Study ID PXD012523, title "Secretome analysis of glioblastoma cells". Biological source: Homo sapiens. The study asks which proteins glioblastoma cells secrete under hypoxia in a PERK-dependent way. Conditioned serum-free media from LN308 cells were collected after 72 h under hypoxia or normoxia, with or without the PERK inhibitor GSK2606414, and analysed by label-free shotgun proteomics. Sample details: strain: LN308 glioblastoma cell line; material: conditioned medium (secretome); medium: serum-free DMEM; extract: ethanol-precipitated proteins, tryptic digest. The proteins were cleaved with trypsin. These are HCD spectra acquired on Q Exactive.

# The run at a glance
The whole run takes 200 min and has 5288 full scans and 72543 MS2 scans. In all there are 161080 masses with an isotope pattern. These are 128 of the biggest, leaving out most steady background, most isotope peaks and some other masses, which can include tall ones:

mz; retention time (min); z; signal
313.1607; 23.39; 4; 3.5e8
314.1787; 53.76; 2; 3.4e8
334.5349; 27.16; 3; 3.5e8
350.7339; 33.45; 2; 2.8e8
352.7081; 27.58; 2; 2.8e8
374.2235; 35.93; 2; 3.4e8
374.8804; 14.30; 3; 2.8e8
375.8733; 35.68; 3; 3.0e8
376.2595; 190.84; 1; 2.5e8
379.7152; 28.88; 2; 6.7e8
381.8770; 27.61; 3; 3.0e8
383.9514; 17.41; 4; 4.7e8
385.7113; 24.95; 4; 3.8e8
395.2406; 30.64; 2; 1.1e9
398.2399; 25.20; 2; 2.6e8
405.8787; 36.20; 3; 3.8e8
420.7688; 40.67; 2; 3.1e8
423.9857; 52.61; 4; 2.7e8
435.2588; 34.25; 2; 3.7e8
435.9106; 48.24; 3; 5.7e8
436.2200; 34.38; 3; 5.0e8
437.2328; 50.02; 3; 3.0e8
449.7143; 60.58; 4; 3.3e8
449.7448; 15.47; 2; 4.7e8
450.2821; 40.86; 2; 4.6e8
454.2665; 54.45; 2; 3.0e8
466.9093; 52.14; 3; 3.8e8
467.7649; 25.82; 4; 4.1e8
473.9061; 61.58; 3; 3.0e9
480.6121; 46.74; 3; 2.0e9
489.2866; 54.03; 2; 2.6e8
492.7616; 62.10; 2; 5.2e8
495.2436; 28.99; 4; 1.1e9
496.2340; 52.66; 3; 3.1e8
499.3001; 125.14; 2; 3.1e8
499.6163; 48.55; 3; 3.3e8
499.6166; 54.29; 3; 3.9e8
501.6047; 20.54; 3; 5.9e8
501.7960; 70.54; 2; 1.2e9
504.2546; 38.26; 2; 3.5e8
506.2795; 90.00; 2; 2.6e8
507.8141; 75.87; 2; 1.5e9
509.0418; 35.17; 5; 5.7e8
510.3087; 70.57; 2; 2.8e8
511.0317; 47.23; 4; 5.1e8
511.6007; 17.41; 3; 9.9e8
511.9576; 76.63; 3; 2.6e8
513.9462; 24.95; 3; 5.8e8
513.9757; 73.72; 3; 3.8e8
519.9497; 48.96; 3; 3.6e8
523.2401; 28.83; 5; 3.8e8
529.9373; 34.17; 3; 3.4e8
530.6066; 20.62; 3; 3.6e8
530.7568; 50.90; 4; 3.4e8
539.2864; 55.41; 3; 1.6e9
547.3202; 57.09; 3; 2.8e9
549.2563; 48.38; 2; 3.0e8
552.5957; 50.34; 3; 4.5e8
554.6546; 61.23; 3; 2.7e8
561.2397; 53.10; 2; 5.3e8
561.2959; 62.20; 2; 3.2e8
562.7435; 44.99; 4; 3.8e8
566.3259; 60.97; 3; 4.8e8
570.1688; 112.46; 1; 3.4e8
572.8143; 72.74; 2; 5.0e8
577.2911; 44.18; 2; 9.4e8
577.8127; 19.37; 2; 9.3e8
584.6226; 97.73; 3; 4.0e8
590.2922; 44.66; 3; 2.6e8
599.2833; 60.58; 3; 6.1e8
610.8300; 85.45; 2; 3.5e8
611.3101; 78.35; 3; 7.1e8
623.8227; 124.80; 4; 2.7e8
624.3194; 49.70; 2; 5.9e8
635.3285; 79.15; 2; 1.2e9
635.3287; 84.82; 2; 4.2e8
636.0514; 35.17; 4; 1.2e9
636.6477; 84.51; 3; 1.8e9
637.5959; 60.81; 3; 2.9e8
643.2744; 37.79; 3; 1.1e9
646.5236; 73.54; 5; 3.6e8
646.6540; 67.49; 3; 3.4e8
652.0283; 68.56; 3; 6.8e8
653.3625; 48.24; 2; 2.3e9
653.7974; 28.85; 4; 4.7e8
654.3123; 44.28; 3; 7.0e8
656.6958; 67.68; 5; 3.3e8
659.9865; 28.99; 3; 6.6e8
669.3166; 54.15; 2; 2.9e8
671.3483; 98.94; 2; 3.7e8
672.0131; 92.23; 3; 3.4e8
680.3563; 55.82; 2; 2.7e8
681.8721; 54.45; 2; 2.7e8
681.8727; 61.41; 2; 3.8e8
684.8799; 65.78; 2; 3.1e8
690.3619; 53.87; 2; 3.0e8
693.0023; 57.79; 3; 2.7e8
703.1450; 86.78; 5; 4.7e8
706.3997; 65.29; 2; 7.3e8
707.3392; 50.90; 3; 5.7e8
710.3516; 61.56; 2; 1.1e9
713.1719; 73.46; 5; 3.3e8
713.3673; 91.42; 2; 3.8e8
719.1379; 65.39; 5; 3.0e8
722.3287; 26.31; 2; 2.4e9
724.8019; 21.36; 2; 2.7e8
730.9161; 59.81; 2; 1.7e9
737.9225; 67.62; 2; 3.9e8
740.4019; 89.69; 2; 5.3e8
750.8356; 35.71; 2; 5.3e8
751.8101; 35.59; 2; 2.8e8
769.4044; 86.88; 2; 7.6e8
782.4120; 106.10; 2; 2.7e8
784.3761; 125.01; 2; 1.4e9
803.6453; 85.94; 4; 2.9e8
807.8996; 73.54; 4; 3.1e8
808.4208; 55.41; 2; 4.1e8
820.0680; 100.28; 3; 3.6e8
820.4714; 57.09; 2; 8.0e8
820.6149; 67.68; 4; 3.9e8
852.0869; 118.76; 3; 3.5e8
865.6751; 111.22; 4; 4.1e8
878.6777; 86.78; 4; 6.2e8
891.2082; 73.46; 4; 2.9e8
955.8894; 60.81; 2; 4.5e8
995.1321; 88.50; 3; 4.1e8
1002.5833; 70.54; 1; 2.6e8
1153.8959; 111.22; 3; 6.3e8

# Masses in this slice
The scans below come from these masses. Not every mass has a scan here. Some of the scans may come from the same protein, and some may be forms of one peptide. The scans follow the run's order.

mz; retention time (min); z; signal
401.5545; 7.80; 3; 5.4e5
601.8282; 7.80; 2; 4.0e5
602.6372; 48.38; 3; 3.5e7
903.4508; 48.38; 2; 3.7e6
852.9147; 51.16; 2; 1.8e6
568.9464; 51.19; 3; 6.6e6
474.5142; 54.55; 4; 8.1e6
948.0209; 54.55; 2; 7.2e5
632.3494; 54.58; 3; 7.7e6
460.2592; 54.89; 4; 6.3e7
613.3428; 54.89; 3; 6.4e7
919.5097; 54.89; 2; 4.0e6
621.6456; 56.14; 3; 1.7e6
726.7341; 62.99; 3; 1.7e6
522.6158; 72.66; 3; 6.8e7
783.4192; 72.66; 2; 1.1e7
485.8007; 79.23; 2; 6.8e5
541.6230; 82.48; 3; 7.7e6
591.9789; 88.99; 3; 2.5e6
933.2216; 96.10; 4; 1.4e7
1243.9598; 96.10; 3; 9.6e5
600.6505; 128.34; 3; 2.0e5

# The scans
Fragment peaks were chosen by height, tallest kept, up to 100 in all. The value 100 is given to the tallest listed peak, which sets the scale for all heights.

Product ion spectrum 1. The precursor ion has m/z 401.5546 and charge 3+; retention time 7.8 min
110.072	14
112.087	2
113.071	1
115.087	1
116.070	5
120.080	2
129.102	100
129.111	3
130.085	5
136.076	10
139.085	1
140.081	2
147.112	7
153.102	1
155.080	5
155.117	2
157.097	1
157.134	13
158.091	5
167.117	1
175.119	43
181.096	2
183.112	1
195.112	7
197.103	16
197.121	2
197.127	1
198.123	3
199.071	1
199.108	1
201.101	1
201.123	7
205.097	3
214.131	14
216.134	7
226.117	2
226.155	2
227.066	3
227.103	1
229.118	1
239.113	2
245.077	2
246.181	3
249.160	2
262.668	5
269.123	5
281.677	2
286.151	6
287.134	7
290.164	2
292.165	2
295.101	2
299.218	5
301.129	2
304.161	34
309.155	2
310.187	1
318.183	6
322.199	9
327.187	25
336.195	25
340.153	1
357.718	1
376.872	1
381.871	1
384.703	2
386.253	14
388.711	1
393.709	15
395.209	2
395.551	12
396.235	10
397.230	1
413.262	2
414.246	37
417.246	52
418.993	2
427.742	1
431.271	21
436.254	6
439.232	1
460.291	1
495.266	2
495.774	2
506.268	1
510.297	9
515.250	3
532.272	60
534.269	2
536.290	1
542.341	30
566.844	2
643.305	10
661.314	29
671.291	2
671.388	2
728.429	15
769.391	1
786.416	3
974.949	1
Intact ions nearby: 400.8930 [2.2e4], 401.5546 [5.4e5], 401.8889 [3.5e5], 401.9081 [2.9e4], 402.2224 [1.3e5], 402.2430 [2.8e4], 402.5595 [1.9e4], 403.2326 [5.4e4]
Proposed sequence: GRLSKEDIER [firm]
Protein: Heat shock cognate 71 kDa protein (HSPA8, P11142)
Peak assignments:
- y1, 175.119
- y2, 304.161
- y3, 417.246
- y4, 532.272
- y5, 661.314
- y6^2, 395.209
- y8^2, 495.266
- b2, 214.131
- b4, 414.246
- b5, 542.341
- b6, 671.388
- b6^2, 336.195
- b7, 786.416
- b7^2, 393.709
- y1-17, 158.091
- y2-18, 286.151
- y2-17, 287.134
- y4-17, 515.250
- y5-18, 643.305
- b2-17, 197.103
- b3-17, 310.187
- b4-18, 396.235
- b5-18^2, 262.668
- b6-18^2, 327.187
- b7-17, 769.391
- b7-18^2, 384.703
- a3, 299.218
- a4, 386.253
- parent-18^3, 395.551
- int(LS-18), 183.112
- int(SK-18), 198.123
- int(LS), 201.123
- int(SK), 216.134
- int(ED-18), 227.066
- int(DI), 229.118
- int(ED), 245.077
- imm. R-17, 112.087

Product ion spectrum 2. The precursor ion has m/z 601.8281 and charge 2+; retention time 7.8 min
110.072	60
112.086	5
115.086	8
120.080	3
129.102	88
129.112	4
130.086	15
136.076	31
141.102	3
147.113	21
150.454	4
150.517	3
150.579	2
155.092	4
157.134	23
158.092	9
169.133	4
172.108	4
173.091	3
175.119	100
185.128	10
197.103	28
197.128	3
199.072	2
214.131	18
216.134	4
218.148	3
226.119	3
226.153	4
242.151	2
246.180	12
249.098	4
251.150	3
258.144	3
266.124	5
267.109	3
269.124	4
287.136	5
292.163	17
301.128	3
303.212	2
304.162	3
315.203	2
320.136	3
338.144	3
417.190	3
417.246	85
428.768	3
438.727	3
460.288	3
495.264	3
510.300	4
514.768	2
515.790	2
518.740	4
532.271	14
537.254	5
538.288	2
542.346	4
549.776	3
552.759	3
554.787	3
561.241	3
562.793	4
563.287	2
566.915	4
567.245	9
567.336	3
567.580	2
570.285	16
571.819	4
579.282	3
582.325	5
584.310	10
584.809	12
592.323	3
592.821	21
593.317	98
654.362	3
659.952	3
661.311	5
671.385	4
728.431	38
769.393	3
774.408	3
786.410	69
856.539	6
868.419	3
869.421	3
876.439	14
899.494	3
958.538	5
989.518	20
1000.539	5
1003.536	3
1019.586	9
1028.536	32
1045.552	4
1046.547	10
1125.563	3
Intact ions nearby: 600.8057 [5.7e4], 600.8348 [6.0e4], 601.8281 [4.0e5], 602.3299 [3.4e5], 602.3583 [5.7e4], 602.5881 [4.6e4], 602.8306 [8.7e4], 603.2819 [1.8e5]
The same neutral mass as scan 1, at another charge and at about the same time. The peaks in common include that scan's b6, b7, y1, y2, y3, y4, y5 and y8^2.
Proposed sequence: GRLSKEDIER [firm]
Protein: Heat shock cognate 71 kDa protein (HSPA8, P11142)
Peak assignments:
- y1, 175.119
- y2, 304.162
- y3, 417.246
- y4, 532.271
- y5, 661.311
- y7, 876.439
- y7^2, 438.727
- y8, 989.518
- y8^2, 495.264
- b2, 214.131
- b5, 542.346
- b6, 671.385
- b7, 786.410
- b8, 899.494
- b9, 1028.536
- b9^2, 514.768
- y1-17, 158.092
- y2-17, 287.136
- b2-17, 197.103
- b6-17, 654.362
- b7-17, 769.393
- a9, 1000.539
- parent-18^2, 592.821
- parent-17^2, 593.317
- int(SK), 216.134
- int(KE), 258.144
- imm. R-17, 112.086

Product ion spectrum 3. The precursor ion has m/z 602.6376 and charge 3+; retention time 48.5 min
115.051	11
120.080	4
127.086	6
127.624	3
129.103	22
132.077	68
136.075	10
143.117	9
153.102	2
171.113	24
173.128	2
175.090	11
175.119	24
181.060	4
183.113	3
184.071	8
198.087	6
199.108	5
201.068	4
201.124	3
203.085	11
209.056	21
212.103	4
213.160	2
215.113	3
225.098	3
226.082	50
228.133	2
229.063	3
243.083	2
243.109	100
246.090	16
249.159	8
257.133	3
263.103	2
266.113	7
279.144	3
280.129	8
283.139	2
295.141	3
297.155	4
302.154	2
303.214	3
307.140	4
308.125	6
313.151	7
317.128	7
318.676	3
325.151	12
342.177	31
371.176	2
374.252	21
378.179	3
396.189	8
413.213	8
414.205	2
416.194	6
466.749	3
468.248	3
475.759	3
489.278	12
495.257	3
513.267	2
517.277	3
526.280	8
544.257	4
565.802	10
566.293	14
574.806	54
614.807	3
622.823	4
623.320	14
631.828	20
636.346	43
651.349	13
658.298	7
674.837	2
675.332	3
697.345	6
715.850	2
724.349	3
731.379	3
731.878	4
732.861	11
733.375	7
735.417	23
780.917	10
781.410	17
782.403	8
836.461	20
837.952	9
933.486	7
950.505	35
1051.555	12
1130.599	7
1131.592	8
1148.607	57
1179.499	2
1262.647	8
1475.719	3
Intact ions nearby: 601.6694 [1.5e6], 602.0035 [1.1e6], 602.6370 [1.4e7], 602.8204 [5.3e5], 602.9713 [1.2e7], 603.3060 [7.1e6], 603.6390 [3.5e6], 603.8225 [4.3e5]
Proposed sequence: NQVAMNPTNTVFDAKR [firm]
Protein: Heat shock cognate 71 kDa protein (HSPA8, P11142)
Peak assignments:
- y1, 175.119
- y2, 303.214
- y3, 374.252
- y4, 489.278
- y5, 636.346
- y5^2, 318.676
- y6, 735.417
- y7, 836.461
- y8, 950.505
- y8^2, 475.759
- y9, 1051.555
- y9^2, 526.280
- y10, 1148.607
- y10^2, 574.806
- y11, 1262.647
- y11^2, 631.828
- y12^2, 697.345
- y13^2, 732.861
- y14^2, 782.403
- b2, 243.109
- b3, 342.177
- b4, 413.213
- b5, 544.257
- b6, 658.298
- y8-17, 933.486
- y8-18^2, 466.749
- y9-18^2, 517.277
- y10-18, 1130.599
- y10-18^2, 565.802
- y10-17^2, 566.293
- y11-18^2, 622.823
- y11-17^2, 623.320
- y13-17^2, 724.349
- b2-18, 225.098
- b2-17, 226.082
- b3-17, 325.151
- b4-17, 396.189
- a2, 215.113
- int(VA-28), 143.117
- int(VA), 171.113
- int(TV-28), 173.128
- int(AM-28), 175.090
- int(TV-18), 183.113
- int(PT), 199.108
- int(TV), 201.124
- int(AM), 203.085
- int(NP), 212.103
- int(QV), 228.133
- int(MN), 246.090
- int(FD), 263.103
- int(NPT-18), 295.141
- int(VAM), 302.154
- int(NPT), 313.151
- int(AMN), 317.128
- int(VAMN), 416.194
- int(PTNTV), 513.267
- imm. F, 120.080
- y10-18 13C, 1131.592

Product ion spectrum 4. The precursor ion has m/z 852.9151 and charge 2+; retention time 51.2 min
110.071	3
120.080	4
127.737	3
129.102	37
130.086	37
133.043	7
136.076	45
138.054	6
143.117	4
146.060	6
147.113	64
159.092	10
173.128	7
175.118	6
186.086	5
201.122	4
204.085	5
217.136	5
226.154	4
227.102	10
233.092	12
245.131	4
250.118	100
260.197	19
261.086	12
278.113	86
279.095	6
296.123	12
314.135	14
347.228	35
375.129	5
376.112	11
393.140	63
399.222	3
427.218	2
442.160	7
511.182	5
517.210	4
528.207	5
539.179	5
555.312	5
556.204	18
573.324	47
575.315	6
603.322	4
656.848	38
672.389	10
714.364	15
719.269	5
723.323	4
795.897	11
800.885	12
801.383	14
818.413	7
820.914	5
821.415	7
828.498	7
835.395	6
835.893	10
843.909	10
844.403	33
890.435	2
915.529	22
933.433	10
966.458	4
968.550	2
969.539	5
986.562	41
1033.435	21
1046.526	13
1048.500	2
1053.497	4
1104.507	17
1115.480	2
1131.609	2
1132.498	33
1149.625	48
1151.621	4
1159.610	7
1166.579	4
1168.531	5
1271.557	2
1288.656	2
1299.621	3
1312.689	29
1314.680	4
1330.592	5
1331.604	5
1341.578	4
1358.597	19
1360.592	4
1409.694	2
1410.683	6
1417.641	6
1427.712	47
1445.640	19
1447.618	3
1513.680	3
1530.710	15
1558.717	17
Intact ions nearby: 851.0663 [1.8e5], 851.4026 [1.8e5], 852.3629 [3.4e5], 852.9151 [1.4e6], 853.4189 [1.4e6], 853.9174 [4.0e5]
Proposed sequence: NYDYYASRVPESIK [firm]
Protein: 3'(2'),5'-bisphosphate nucleotidase 1 (BPNT1, O95861)
Peak assignments:
- y1, 147.113
- y2, 260.197
- y3, 347.228
- y5, 573.324
- y6, 672.389
- y7, 828.498
- y8, 915.529
- y9, 986.562
- y10, 1149.625
- y10^2, 575.315
- y11, 1312.689
- y11^2, 656.848
- y12, 1427.712
- y12^2, 714.364
- y13^2, 795.897
- b2, 278.113
- b3, 393.140
- b4, 556.204
- b5, 719.269
- b8, 1033.435
- b9, 1132.498
- b11, 1358.597
- b12, 1445.640
- b12^2, 723.323
- b13, 1558.717
- y1-18, 129.102
- y1-17, 130.086
- y5-18, 555.312
- y9-18, 968.550
- y9-17, 969.539
- y10-18, 1131.609
- y12-18, 1409.694
- y12-17, 1410.683
- b2-17, 261.086
- b3-18, 375.129
- b3-17, 376.112
- b4-17, 539.179
- b9-17, 1115.480
- b11-17, 1341.578
- a2, 250.118
- a4, 528.207
- a9, 1104.507
- a12, 1417.641
- parent-18^2, 843.909
- parent-17^2, 844.403
- int(SI-28), 173.128
- int(SI), 201.122
- int(PE), 227.102
- int(YD), 279.095
- int(PES-18), 296.123
- int(PES), 314.135
- int(PESI), 427.218
- int(YDY), 442.160
- imm. Y, 136.076

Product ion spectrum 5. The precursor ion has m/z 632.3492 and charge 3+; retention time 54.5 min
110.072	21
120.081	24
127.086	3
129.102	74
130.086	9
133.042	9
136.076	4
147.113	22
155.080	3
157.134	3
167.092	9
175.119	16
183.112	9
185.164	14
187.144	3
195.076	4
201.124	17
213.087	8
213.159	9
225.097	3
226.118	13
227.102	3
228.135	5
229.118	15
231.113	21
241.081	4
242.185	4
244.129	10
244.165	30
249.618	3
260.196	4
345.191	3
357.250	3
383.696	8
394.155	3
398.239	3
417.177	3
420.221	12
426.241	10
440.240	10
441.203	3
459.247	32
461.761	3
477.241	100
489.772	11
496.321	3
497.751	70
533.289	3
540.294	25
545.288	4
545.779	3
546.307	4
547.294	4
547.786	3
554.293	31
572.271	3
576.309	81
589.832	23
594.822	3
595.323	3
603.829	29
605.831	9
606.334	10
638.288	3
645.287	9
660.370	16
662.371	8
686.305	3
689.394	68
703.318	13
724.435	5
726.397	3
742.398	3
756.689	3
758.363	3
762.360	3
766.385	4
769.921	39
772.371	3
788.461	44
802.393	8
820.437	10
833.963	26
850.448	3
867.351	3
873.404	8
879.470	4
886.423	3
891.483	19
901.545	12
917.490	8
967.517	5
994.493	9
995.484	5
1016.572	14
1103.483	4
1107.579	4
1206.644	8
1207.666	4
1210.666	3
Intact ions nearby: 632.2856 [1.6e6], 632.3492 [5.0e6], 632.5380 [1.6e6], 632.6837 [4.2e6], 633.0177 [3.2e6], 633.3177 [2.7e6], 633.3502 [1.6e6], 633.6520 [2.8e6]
Proposed sequence: LDKSQIH[Carbamidomethyl]DIVLVGGSTR [good]
Protein: Heat shock cognate 71 kDa protein (HSPA8, P11142)
Peak assignments:
- y1, 175.119
- y4, 420.221
- y5, 477.241
- y6, 576.309
- y7, 689.394
- y8, 788.461
- y9, 901.545
- y10, 1016.572
- y11, 1210.666
- y11^2, 605.831
- y12^2, 662.371
- y13^2, 726.397
- y14^2, 769.921
- y15^2, 833.963
- y16^2, 891.483
- b2, 229.118
- b7, 879.470
- b7^2, 440.240
- b8, 994.493
- b8^2, 497.751
- b9, 1107.579
- b9^2, 554.293
- b10, 1206.644
- b10^2, 603.829
- b11^2, 660.370
- y3-18, 345.191
- b9-18^2, 545.288
- b9-17^2, 545.779
- b10-18^2, 594.822
- a2, 201.124
- int(IV-28), 185.164
- int(IV), 213.159
- int(DK), 244.129
- imm. H, 110.072
- b10-18^2 13C, 595.323
- y11^2 13C, 606.334

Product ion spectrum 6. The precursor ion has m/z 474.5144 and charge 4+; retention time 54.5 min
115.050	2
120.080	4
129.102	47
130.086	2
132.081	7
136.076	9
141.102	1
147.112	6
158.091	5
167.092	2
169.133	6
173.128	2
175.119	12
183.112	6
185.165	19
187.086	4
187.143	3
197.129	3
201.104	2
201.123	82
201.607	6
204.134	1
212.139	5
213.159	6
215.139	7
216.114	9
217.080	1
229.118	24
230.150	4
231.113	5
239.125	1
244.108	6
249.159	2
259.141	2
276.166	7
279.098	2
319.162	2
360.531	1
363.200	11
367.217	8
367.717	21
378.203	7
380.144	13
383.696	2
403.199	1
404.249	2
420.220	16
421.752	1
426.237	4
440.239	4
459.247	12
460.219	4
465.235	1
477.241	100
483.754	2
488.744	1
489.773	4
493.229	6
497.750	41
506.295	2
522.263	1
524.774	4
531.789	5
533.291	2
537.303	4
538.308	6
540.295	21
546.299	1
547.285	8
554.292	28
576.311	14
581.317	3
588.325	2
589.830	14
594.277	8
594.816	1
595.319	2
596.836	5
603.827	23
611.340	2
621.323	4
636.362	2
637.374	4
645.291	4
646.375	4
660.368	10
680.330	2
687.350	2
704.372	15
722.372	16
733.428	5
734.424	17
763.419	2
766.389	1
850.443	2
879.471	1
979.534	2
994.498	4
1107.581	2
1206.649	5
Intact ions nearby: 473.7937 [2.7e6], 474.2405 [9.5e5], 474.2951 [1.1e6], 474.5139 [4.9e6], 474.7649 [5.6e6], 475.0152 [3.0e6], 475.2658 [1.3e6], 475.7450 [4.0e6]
The same neutral mass as scan 5, in a different charge state and at about the same time. Recurring here: that scan's b9^2, b10, b10^2, b11^2, y1, y4, y5 and y6.
Proposed sequence: LDKSQIH[Carbamidomethyl]DIVLVGGSTR [fair] or [Carbamidomethyl]-LDKSQIHDIVLVGGSTR [speculative]
The peaks do not settle the modification site.
Protein: Heat shock cognate 71 kDa protein (HSPA8, P11142), if the peptide is right
Peak assignments, taking the likeliest candidate:
- y1, 175.119
- y2, 276.166
- y3, 363.200
- y4, 420.220
- y5, 477.241
- y5^2, 239.125
- y6, 576.311
- b2, 229.118
- b7, 879.471
- b7^2, 440.239
- b8, 994.498
- b8^2, 497.750
- b9, 1107.581
- b9^2, 554.292
- b10, 1206.649
- b10^2, 603.827
- b11^2, 660.368
- y1-17, 158.091
- y2-17, 259.141
- y4-17, 403.199
- y4-18^2, 201.607
- y5-17, 460.219
- b4-18, 426.237
- b8-18^2, 488.744
- b10-18^2, 594.816
- b10-17^2, 595.319
- a2, 201.123
- int(GG), 115.050
- int(IV-28), 185.165
- int(IV), 213.159
- int(H[Carbamidomethyl]DIV), 522.263

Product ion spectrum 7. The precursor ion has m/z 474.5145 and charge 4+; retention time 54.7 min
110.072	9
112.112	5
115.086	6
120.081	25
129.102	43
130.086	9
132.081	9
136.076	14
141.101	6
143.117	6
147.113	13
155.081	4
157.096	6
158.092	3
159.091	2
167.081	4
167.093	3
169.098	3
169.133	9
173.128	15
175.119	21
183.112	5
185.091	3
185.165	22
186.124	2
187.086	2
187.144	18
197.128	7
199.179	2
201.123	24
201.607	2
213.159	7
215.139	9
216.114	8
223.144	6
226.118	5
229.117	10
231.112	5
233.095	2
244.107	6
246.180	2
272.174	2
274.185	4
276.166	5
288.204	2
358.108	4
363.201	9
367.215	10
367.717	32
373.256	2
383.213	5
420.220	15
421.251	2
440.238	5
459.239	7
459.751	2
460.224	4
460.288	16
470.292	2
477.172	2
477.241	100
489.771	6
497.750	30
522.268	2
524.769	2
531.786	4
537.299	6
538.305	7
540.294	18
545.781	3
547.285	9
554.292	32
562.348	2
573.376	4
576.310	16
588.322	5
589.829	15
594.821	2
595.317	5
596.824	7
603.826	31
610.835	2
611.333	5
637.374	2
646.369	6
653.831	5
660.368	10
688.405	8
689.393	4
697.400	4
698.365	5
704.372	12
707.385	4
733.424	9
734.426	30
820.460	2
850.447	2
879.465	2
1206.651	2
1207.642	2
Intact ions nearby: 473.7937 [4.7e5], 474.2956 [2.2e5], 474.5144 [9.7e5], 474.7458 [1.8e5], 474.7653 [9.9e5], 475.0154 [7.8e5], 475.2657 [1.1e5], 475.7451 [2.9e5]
Proposed sequence: LDKSQIH[Carbamidomethyl]DIVLVGGSTR [tentative] or [Carbamidomethyl]-LDKSQIHDIVLVGGSTR [speculative] or LDK[Carbamidomethyl]SQIHDIVLVGGSTR [speculative]
The peaks do not settle the modification site.
Protein: Heat shock cognate 71 kDa protein (HSPA8, P11142), if the peptide is right
Peak assignments, taking the likeliest candidate:
- y1, 175.119
- y2, 276.166
- y3, 363.201
- y4, 420.220
- y5, 477.241
- y6, 576.310
- y7, 689.393
- b2, 229.117
- b7, 879.465
- b7^2, 440.238
- b8^2, 497.750
- b9^2, 554.292
- b10, 1206.651
- b10^2, 603.826
- b11^2, 660.368
- y1-17, 158.092
- y4-18^2, 201.607
- y11-18^2, 596.824
- b9-17^2, 545.781
- b10-18^2, 594.821
- b10-17^2, 595.317
- a2, 201.123
- int(H[Carbamidomethyl]DIV), 522.268
- imm. H, 110.072

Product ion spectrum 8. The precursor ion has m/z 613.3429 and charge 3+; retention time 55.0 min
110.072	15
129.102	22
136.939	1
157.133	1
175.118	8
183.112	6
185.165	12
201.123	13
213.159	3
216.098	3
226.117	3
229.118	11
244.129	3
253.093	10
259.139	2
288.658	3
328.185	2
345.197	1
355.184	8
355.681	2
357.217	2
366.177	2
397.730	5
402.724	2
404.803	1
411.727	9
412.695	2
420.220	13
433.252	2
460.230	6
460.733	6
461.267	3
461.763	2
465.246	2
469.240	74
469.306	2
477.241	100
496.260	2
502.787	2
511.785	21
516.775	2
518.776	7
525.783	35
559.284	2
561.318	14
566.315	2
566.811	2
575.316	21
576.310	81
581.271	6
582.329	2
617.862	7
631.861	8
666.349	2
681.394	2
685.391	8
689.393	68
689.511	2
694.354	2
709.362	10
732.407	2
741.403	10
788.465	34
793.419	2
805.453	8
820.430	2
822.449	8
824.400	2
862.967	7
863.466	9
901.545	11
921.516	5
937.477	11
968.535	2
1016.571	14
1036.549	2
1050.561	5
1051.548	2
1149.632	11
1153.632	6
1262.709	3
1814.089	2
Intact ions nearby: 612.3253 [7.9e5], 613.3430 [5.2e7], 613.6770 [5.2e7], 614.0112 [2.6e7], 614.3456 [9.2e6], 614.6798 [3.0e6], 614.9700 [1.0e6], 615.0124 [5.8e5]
Compared with scan 5, this peptide measures about 57.02 Da lighter. Shared peaks include that scan's y1, y4, y5, y6, y7, y8, y9 and y10. Shifted by that mass, divided by the ion's charge: that scan's b7 to 822.449, b7^2 to 411.727, b8 to 937.477, b8^2 to 469.240, b9 to 1050.561.
Proposed sequence: LDKSQIHDIVLVGGSTR [firm]
Protein: Heat shock cognate 71 kDa protein (HSPA8, P11142)
Peak assignments:
- y1, 175.118
- y4, 420.220
- y5, 477.241
- y6, 576.310
- y6^2, 288.658
- y7, 689.393
- y7^2, 345.197
- y8, 788.465
- y9, 901.545
- y10, 1016.571
- y11, 1153.632
- y14^2, 741.403
- y15^2, 805.453
- y16^2, 862.967
- b2, 229.118
- b3, 357.217
- b6, 685.391
- b7, 822.449
- b7^2, 411.727
- b8, 937.477
- b8^2, 469.240
- b9, 1050.561
- b9^2, 525.783
- b10, 1149.632
- b10^2, 575.316
- b11, 1262.709
- b11^2, 631.861
- b12^2, 681.394
- y2-17, 259.139
- y6-17, 559.284
- y14-18^2, 732.407
- b7-18^2, 402.724
- b8-18^2, 460.230
- b8-17^2, 460.733
- b9-18^2, 516.775
- b10-18^2, 566.315
- a2, 201.123
- int(IV-28), 185.165
- int(IV), 213.159
- int(SQ), 216.098
- int(DK), 244.129
- int(HD), 253.093
- int(DIV), 328.185
- int(IHD), 366.177
- int(HDIV), 465.246
- imm. H, 110.072
- y16^2 13C, 863.466

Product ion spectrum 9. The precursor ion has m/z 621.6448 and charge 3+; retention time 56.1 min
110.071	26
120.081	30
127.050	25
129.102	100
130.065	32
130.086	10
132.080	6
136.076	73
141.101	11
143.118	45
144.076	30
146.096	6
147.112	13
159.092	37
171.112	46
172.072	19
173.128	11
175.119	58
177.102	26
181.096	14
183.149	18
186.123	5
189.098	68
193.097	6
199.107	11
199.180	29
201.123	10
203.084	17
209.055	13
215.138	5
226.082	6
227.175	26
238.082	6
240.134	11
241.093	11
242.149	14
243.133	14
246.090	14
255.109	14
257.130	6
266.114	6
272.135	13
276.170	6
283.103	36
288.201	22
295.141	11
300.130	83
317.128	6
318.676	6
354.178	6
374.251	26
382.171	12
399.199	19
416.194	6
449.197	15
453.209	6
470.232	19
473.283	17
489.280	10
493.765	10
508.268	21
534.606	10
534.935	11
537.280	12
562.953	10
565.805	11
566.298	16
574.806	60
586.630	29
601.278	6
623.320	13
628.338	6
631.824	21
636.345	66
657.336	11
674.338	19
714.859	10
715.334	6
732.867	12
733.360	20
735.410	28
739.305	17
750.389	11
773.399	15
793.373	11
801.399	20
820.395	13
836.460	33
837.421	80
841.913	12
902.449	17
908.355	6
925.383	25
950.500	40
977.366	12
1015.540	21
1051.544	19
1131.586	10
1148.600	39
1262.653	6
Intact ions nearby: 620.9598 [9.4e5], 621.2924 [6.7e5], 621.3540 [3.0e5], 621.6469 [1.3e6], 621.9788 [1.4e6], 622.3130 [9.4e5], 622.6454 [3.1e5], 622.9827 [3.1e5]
Compared with scan 3, this peptide measures about 57.02 Da heavier. Recurring here: that scan's y7, y8, y9, y10, y10^2, y11, y11^2 and y13^2. Shifted by that mass: that scan's b2 to 300.130, b3 to 399.199, b4 to 470.232, b5 to 601.278.
Proposed sequence: [Carbamidomethyl]-NQVAMNPTNTVFDAKR [fair]
Protein: Heat shock cognate 71 kDa protein (HSPA8, P11142), if the peptide is right
Peak assignments:
- y1, 175.119
- y3, 374.251
- y4, 489.280
- y5, 636.345
- y5^2, 318.676
- y6, 735.410
- y7, 836.460
- y8, 950.500
- y9, 1051.544
- y10, 1148.600
- y10^2, 574.806
- y11, 1262.653
- y11^2, 631.824
- y13^2, 732.867
- b1, 172.072
- b2, 300.130
- b3, 399.199
- b4, 470.232
- b5, 601.278
- y10-17, 1131.586
- y10-18^2, 565.805
- y10-17^2, 566.298
- y11-17^2, 623.320
- y14-18^2, 773.399
- y15-18^2, 837.421
- b2-17, 283.103
- b3-17, 382.171
- b4-17, 453.209
- a1, 144.076
- a2, 272.135
- int(VA-28), 143.118
- int(VA), 171.112
- int(TV-28), 173.128
- int(PT-18), 181.096
- int(PT), 199.107
- int(TV), 201.123
- int(AM), 203.084
- int(MN), 246.090
- int(AMN), 317.128
- int(VAMN), 416.194
- imm. F, 120.081

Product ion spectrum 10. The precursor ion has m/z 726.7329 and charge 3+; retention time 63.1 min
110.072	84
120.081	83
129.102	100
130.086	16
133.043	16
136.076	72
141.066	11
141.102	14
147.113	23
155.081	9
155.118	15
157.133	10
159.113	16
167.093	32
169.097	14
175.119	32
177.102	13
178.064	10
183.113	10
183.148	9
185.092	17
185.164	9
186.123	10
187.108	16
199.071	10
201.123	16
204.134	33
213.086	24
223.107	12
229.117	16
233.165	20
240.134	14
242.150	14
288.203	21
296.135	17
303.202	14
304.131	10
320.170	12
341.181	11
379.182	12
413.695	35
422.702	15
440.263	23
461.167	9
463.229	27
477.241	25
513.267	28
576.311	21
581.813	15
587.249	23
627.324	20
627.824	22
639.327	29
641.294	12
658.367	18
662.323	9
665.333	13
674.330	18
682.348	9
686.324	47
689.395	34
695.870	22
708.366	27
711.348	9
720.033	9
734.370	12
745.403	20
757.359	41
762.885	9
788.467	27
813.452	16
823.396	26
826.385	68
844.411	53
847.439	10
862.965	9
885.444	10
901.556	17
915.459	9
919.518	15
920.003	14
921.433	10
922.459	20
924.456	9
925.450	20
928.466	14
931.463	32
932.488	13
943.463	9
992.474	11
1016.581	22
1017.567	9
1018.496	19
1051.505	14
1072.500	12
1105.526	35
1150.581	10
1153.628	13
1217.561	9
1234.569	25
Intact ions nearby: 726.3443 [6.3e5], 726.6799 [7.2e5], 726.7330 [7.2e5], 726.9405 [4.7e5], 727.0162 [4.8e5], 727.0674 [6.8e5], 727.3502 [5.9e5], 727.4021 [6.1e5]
Against scan 5, the neutral mass is about 283.15 Da heavier. Recurring here: that scan's y1, y5, y6, y7, y8, y9 and y10. Moved by the same mass, divided by the ion's charge: that scan's b7^2 to 581.813 (b10^2 here), b8^2 to 639.327 (b11^2 here), b9^2 to 695.870 (b12^2 here), b10^2 to 745.403 (b13^2 here).
Proposed sequence: [Delta:H(2)C(2)]-DAKLDKSQIHDIVLVGGSTR [fair]
Protein: Heat shock cognate 71 kDa protein (HSPA8, P11142), if the peptide is right
Peak assignments:
- y1, 175.119
- y5, 477.241
- y6, 576.311
- y7, 689.395
- y8, 788.467
- y9, 901.556
- y10, 1016.581
- y11, 1153.628
- y16^2, 862.965
- y17^2, 919.518
- b2, 213.086
- b3, 341.181
- b10^2, 581.813
- b11^2, 639.327
- b12^2, 695.870
- b13^2, 745.403
- a2, 185.092
- imm. H, 110.072

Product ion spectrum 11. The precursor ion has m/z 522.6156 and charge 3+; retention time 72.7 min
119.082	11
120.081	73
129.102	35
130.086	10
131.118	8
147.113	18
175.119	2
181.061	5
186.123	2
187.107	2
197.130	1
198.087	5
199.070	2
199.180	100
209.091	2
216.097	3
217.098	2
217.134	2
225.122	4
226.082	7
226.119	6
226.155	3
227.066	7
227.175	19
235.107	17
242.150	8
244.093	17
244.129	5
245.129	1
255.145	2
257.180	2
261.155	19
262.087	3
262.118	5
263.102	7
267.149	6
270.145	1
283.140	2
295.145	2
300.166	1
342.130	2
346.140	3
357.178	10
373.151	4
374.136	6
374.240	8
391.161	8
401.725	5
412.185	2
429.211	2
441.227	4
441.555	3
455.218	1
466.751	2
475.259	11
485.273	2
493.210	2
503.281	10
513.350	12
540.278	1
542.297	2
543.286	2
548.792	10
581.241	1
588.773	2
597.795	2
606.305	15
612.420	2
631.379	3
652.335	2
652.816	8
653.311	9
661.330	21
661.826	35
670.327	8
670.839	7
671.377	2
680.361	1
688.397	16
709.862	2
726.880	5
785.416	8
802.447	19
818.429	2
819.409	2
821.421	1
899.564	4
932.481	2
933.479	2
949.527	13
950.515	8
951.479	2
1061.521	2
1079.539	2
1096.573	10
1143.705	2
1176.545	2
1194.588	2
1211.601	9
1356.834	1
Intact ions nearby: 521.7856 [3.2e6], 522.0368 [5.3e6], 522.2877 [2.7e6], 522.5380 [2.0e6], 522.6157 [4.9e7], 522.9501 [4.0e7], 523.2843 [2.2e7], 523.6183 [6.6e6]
Proposed sequence: LLQDFFNGKELNK [firm]
Protein: Heat shock cognate 71 kDa protein (HSPA8, P11142) (or a close relative)
Peak assignments:
- y1, 147.113
- y2, 261.155
- y3, 374.240
- y4, 503.281
- y5, 631.379
- y6, 688.397
- y7, 802.447
- y7^2, 401.725
- y8^2, 475.259
- y9, 1096.573
- y9^2, 548.792
- y10, 1211.601
- y10^2, 606.305
- y11^2, 670.327
- y12^2, 726.880
- b2, 227.175
- y1-18, 129.102
- y1-17, 130.086
- y2-17, 244.129
- y4-18, 485.273
- y6-17, 671.377
- y7-17, 785.416
- y8-17, 932.481
- y8-17^2, 466.751
- y9-17, 1079.539
- y9-17^2, 540.278
- y10-17, 1194.588
- y10-17^2, 597.795
- y11-18^2, 661.330
- y11-17^2, 661.826
- a2, 199.180
- int(GK), 186.123
- int(QD-28), 216.097
- int(DF-28), 235.107
- int(LQ), 242.150
- int(QD), 244.093
- int(FN), 262.118
- int(DF), 263.102
- int(FF-28), 267.149
- int(FF), 295.145
- int(NGK), 300.166
- int(LQD), 357.178
- int(QDF), 391.161
- int(NGKE), 429.211
- imm. F, 120.081
- y8-17 13C, 933.479

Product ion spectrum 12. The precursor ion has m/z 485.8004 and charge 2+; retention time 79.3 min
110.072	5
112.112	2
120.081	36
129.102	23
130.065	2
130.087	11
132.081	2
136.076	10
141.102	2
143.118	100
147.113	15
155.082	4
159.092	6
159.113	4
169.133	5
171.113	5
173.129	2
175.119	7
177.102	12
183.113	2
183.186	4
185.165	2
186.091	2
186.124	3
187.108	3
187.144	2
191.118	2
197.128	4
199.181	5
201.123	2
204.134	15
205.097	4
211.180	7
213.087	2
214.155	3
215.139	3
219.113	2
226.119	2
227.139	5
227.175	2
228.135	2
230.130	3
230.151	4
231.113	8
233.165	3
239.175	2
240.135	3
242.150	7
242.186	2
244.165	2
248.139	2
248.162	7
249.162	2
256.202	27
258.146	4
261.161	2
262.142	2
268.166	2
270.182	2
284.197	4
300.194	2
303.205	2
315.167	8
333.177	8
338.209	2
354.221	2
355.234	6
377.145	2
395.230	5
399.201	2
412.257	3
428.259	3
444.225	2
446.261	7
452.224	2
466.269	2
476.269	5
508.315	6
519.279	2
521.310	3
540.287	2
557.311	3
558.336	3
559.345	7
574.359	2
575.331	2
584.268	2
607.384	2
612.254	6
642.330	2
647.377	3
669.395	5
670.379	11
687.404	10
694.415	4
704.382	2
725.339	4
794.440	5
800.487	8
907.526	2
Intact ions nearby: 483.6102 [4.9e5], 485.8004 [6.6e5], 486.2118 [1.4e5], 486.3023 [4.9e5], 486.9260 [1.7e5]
Proposed sequence: [Carbamidomethyl]-IIQLIEGK [good]
Protein: 3'(2'),5'-bisphosphate nucleotidase 1 (BPNT1, O95861)
Peak assignments:
- y1, 147.113
- y2, 204.134
- y3, 333.177
- y4, 446.261
- y5, 559.345
- y6, 687.404
- y7, 800.487
- b1, 171.113
- b2, 284.197
- b3, 412.257
- y1-18, 129.102
- y1-17, 130.087
- y2-18, 186.124
- y2-17, 187.108
- y3-18, 315.167
- y6-18, 669.395
- y6-17, 670.379
- b3-17, 395.230
- b4-17, 508.315
- a1, 143.118
- a2, 256.202
- int(LI-28), 199.181
- int(IQ-28), 214.155
- int(LI), 227.175
- int(IQ), 242.150
- int(IQL), 355.234

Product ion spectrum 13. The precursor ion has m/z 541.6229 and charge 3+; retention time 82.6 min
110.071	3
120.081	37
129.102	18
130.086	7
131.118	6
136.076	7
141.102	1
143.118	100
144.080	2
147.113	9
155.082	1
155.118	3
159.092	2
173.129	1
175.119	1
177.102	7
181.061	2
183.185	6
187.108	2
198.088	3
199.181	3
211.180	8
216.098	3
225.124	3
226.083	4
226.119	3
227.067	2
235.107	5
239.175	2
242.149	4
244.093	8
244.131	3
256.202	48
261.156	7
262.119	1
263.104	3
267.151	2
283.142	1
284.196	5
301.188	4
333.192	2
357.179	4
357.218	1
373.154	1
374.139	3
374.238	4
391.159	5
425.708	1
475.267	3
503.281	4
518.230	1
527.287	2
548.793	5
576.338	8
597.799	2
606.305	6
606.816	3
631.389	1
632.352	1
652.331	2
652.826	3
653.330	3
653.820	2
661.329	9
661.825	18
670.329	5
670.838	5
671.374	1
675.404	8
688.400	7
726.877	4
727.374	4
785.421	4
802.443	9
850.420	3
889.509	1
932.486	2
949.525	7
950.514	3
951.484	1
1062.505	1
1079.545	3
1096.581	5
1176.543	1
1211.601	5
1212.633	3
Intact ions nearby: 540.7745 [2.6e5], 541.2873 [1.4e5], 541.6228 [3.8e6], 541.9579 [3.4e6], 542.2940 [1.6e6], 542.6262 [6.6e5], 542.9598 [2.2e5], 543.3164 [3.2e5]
Relative to scan 11, this peptide measures about 57.02 Da heavier. The peaks in common include scan 11's y6, y7, y9, y9^2, y10, y10^2, y11^2 and y12^2. Moved by the same mass: that scan's b2 to 284.196.
Proposed sequence: [Carbamidomethyl]-LLQDFFNGKELNK [good]
Protein: Heat shock cognate 71 kDa protein (HSPA8, P11142) (or a close relative)
Peak assignments:
- y1, 147.113
- y2, 261.156
- y3, 374.238
- y4, 503.281
- y6, 688.400
- y7, 802.443
- y9, 1096.581
- y9^2, 548.793
- y10, 1211.601
- y10^2, 606.305
- y11^2, 670.329
- y12^2, 726.877
- b2, 284.196
- b4, 527.287
- y1-18, 129.102
- y1-17, 130.086
- y2-17, 244.131
- y3-17, 357.218
- y6-17, 671.374
- y7-17, 785.421
- y8-17, 932.486
- y9-17, 1079.545
- y10-17^2, 597.799
- y11-18^2, 661.329
- y11-17^2, 661.825
- a1, 143.118
- a2, 256.202
- int(QD-28), 216.098
- int(DF-28), 235.107
- int(LQ), 242.149
- int(QD), 244.093
- int(FN), 262.119
- int(DF), 263.104
- int(LQD), 357.179
- int(QDF), 391.159
- imm. F, 120.081
- y12^2 13C, 727.374

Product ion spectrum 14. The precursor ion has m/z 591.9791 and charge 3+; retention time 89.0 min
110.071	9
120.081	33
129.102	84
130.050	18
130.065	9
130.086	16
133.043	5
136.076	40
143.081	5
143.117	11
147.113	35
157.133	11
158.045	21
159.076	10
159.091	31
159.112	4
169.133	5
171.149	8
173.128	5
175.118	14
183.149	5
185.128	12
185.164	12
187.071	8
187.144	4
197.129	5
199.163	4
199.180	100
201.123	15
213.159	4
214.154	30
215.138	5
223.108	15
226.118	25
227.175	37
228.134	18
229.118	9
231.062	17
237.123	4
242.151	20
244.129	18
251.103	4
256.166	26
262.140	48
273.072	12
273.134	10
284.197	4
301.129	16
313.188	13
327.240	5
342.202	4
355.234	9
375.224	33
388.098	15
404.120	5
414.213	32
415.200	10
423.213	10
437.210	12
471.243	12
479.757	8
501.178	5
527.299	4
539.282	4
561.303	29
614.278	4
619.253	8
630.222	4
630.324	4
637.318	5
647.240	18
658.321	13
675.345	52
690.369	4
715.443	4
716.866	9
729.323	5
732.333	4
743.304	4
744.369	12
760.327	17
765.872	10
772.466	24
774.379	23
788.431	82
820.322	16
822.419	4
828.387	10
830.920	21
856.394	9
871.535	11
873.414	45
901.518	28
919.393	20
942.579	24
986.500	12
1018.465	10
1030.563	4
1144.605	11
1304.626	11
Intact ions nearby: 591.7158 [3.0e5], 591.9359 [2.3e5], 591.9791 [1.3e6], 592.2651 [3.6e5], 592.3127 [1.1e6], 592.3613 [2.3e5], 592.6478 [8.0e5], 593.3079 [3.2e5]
Proposed sequence: ILDKC[Carbamidomethyl]NEIINWLDK [firm]
Protein: Heat shock cognate 71 kDa protein (HSPA8, P11142)
Peak assignments:
- y1, 147.113
- y2, 262.140
- y3, 375.224
- y4, 561.303
- y5, 675.345
- y6, 788.431
- y7, 901.518
- y8, 1030.563
- y9, 1144.605
- y10, 1304.626
- y11^2, 716.866
- y12^2, 774.379
- y13^2, 830.920
- b2, 227.175
- b3, 342.202
- b5, 630.324
- b6, 744.369
- b7, 873.414
- b7^2, 437.210
- b8, 986.500
- y1-18, 129.102
- y1-17, 130.086
- y2-18, 244.129
- y5-17, 658.321
- y12-17^2, 765.872
- b7-17, 856.394
- a2, 199.180
- int(LD-28), 201.123
- int(IN), 228.134
- int(LD), 229.118
- int(NW-28), 273.134
- int(NW), 301.129
- int(INW), 414.213
- int(WLD), 415.200
- int(IINW), 527.299
- imm. C(cam), 133.043
- imm. W, 159.091

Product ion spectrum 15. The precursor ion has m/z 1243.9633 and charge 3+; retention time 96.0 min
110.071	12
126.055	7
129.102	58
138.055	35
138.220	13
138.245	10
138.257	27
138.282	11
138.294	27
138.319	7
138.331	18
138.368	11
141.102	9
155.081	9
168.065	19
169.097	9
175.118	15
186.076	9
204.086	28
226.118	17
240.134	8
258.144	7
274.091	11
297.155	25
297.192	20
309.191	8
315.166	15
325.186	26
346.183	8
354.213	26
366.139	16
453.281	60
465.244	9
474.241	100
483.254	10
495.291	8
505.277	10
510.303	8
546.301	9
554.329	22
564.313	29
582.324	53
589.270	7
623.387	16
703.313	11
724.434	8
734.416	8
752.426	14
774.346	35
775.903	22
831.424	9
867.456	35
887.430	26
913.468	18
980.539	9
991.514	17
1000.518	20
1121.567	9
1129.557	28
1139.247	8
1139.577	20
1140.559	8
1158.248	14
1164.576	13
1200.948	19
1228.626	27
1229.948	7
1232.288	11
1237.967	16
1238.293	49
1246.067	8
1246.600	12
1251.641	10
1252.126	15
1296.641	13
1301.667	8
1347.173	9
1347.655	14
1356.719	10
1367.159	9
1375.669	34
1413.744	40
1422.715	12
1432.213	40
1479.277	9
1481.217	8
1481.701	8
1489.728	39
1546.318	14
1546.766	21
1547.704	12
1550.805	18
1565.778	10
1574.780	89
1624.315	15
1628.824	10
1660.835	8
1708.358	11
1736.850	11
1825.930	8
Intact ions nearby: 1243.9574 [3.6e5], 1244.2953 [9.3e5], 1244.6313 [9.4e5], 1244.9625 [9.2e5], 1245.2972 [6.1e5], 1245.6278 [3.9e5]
Proposed sequence: [Acetyl]-SKGPAVGIDLGTTYSC[Carbamidomethyl]VGVFQHGKVEIIANDQGNR [firm]
Protein: Heat shock cognate 71 kDa protein (HSPA8, P11142)
Peak assignments:
- y1, 175.118
- y3, 346.183
- y4, 474.241
- y5, 589.270
- y6, 703.313
- y7, 774.346
- y8, 887.430
- y9, 1000.518
- y10, 1129.557
- y11, 1228.626
- y12, 1356.719
- y13, 1413.744
- y14, 1550.805
- y14^2, 775.903
- y16, 1825.930
- y16^2, 913.468
- y18^2, 991.514
- y21^2, 1164.576
- y23^2, 1296.641
- y24^2, 1347.173
- y25^2, 1375.669
- y26^2, 1432.213
- y29^2, 1574.780
- y30^2, 1624.315
- y32^2, 1708.358
- y33^2, 1736.850
- y33^3, 1158.248
- y34^3, 1200.948
- b2, 258.144
- b3, 315.166
- b5, 483.254
- b6, 582.324
- b8, 752.426
- b9, 867.456
- b10, 980.539
- b31^2, 1628.824
- y15-18, 1660.835
- y15-17^2, 831.424
- y25-17^2, 1367.159
- y27-17^2, 1481.217
- y29-18^2, 1565.778
- b2-18, 240.134
- b3-18, 297.155
- b5-18, 465.244
- b6-18, 564.313
- b8-18, 734.416
- a6, 554.329
- a8, 724.434
- parent-18^3, 1237.967
- parent-17^3, 1238.293
- int(PA-28), 141.102
- int(GP), 155.081
- int(PA), 169.097
- int(GPA), 226.118
- int(GPAV), 325.186
- int(KGPA), 354.213
- imm. H, 110.071

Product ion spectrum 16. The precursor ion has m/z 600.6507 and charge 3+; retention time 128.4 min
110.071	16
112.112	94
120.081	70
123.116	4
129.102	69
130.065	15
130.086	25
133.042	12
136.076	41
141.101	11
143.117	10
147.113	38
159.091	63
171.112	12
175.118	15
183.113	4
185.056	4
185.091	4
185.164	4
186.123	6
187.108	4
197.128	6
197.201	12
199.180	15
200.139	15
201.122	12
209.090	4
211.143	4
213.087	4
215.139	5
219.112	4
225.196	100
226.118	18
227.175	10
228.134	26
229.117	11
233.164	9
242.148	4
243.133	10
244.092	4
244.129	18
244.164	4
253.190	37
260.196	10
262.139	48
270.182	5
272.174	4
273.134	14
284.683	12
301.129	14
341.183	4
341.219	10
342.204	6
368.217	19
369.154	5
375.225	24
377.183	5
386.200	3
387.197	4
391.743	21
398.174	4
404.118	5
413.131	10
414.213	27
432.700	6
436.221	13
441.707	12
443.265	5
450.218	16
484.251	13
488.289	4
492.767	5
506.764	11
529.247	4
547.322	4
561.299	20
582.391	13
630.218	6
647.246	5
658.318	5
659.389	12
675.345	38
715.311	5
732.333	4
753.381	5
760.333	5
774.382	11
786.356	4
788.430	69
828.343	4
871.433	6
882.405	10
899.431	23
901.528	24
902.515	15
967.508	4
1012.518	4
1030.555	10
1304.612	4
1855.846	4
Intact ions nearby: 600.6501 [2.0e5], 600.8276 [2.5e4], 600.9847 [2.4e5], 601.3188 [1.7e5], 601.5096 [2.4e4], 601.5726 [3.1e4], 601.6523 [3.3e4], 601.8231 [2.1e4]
Against scan 14, this peptide measures about 26.01 Da heavier. Shared peaks include scan 14's y3, y4, y5, y6, y7, y8, y10 and y12^2. Moved by the same mass, divided by the ion's charge: that scan's b2 to 253.190, b3 to 368.217, b7 to 899.431, b7^2 to 450.218, b8 to 1012.518.
Proposed sequence: [Delta:H(2)C(2)]-ILDKC[Carbamidomethyl]NEIINWLDK [good]
Protein: Heat shock cognate 71 kDa protein (HSPA8, P11142)
Peak assignments:
- y1, 147.113
- y2, 262.139
- y3, 375.225
- y4, 561.299
- y5, 675.345
- y6, 788.430
- y7, 901.528
- y8, 1030.555
- y10, 1304.612
- y12^2, 774.382
- b2, 253.190
- b3, 368.217
- b7, 899.431
- b7^2, 450.218
- b8, 1012.518
- b8^2, 506.764
- y1-18, 129.102
- y1-17, 130.086
- y2-18, 244.129
- y5-17, 658.318
- y6-17^2, 386.200
- b6-17^2, 377.183
- b7-17, 882.405
- b7-17^2, 441.707
- a1, 112.112
- a2, 225.196
- a7, 871.433
- int(II-28), 199.180
- int(IN-28), 200.139
- int(LD-28), 201.122
- int(EI-28), 215.139
- int(II), 227.175
- int(IN), 228.134
- int(LD), 229.117
- int(EI), 243.133
- int(NE), 244.092
- int(NW-28), 273.134
- int(NW), 301.129
- int(IIN), 341.219
- int(INW), 414.213
- imm. C(cam), 133.042
- imm. W, 159.091

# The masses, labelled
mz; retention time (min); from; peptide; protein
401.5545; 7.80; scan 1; GRLSKEDIER; HSPA8
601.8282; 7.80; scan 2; GRLSKEDIER; HSPA8
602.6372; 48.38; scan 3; NQVAMNPTNTVFDAKR; HSPA8
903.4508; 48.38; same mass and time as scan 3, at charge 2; NQVAMNPTNTVFDAKR; HSPA8
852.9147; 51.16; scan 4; NYDYYASRVPESIK; BPNT1
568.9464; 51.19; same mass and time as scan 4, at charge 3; NYDYYASRVPESIK; BPNT1
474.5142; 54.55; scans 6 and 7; LDKSQIH[Carbamidomethyl]DIVLVGGSTR (uncertain); HSPA8, if the peptide is right
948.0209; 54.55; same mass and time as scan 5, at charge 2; LDKSQIH[Carbamidomethyl]DIVLVGGSTR; HSPA8
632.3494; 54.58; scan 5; LDKSQIH[Carbamidomethyl]DIVLVGGSTR; HSPA8
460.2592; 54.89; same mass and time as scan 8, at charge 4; LDKSQIHDIVLVGGSTR; HSPA8
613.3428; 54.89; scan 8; LDKSQIHDIVLVGGSTR; HSPA8
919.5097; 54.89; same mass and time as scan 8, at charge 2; LDKSQIHDIVLVGGSTR; HSPA8
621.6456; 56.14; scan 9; [Carbamidomethyl]-NQVAMNPTNTVFDAKR (uncertain); HSPA8, if the peptide is right
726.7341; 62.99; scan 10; [Delta:H(2)C(2)]-DAKLDKSQIHDIVLVGGSTR (uncertain); HSPA8, if the peptide is right
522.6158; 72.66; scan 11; LLQDFFNGKELNK; HSPA8 (or a close relative)
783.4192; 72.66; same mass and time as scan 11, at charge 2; LLQDFFNGKELNK; HSPA8 (or a close relative)
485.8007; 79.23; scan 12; [Carbamidomethyl]-IIQLIEGK; BPNT1
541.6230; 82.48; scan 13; [Carbamidomethyl]-LLQDFFNGKELNK; HSPA8 (or a close relative)
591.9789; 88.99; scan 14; ILDKC[Carbamidomethyl]NEIINWLDK; HSPA8
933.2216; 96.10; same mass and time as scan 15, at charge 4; [Acetyl]-SKGPAVGIDLGTTYSC[Carbamidomethyl]VGVFQHGKVEIIANDQGNR; HSPA8
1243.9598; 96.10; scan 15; [Acetyl]-SKGPAVGIDLGTTYSC[Carbamidomethyl]VGVFQHGKVEIIANDQGNR; HSPA8
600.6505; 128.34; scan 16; [Delta:H(2)C(2)]-ILDKC[Carbamidomethyl]NEIINWLDK; HSPA8

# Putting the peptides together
- Scans 1, 2, 3, 5, 8, 11, 13, 14, 15 and 16: 6 peptides of Heat shock cognate 71 kDa protein (HSPA8, P11142). These scans cover residues 2-36, 57-72, 326-342, 349-361, 508-517 and 570-583 of its 646 residues. 1 of the peptides could also come from a close relative. Scans 6, 7, 9 and 10 may belong here too.
- Scans 4 and 12: 2 peptides of 3'(2'),5'-bisphosphate nucleotidase 1 (BPNT1, O95861). These scans cover residues 225-232 and 290-303 of its 308 residues.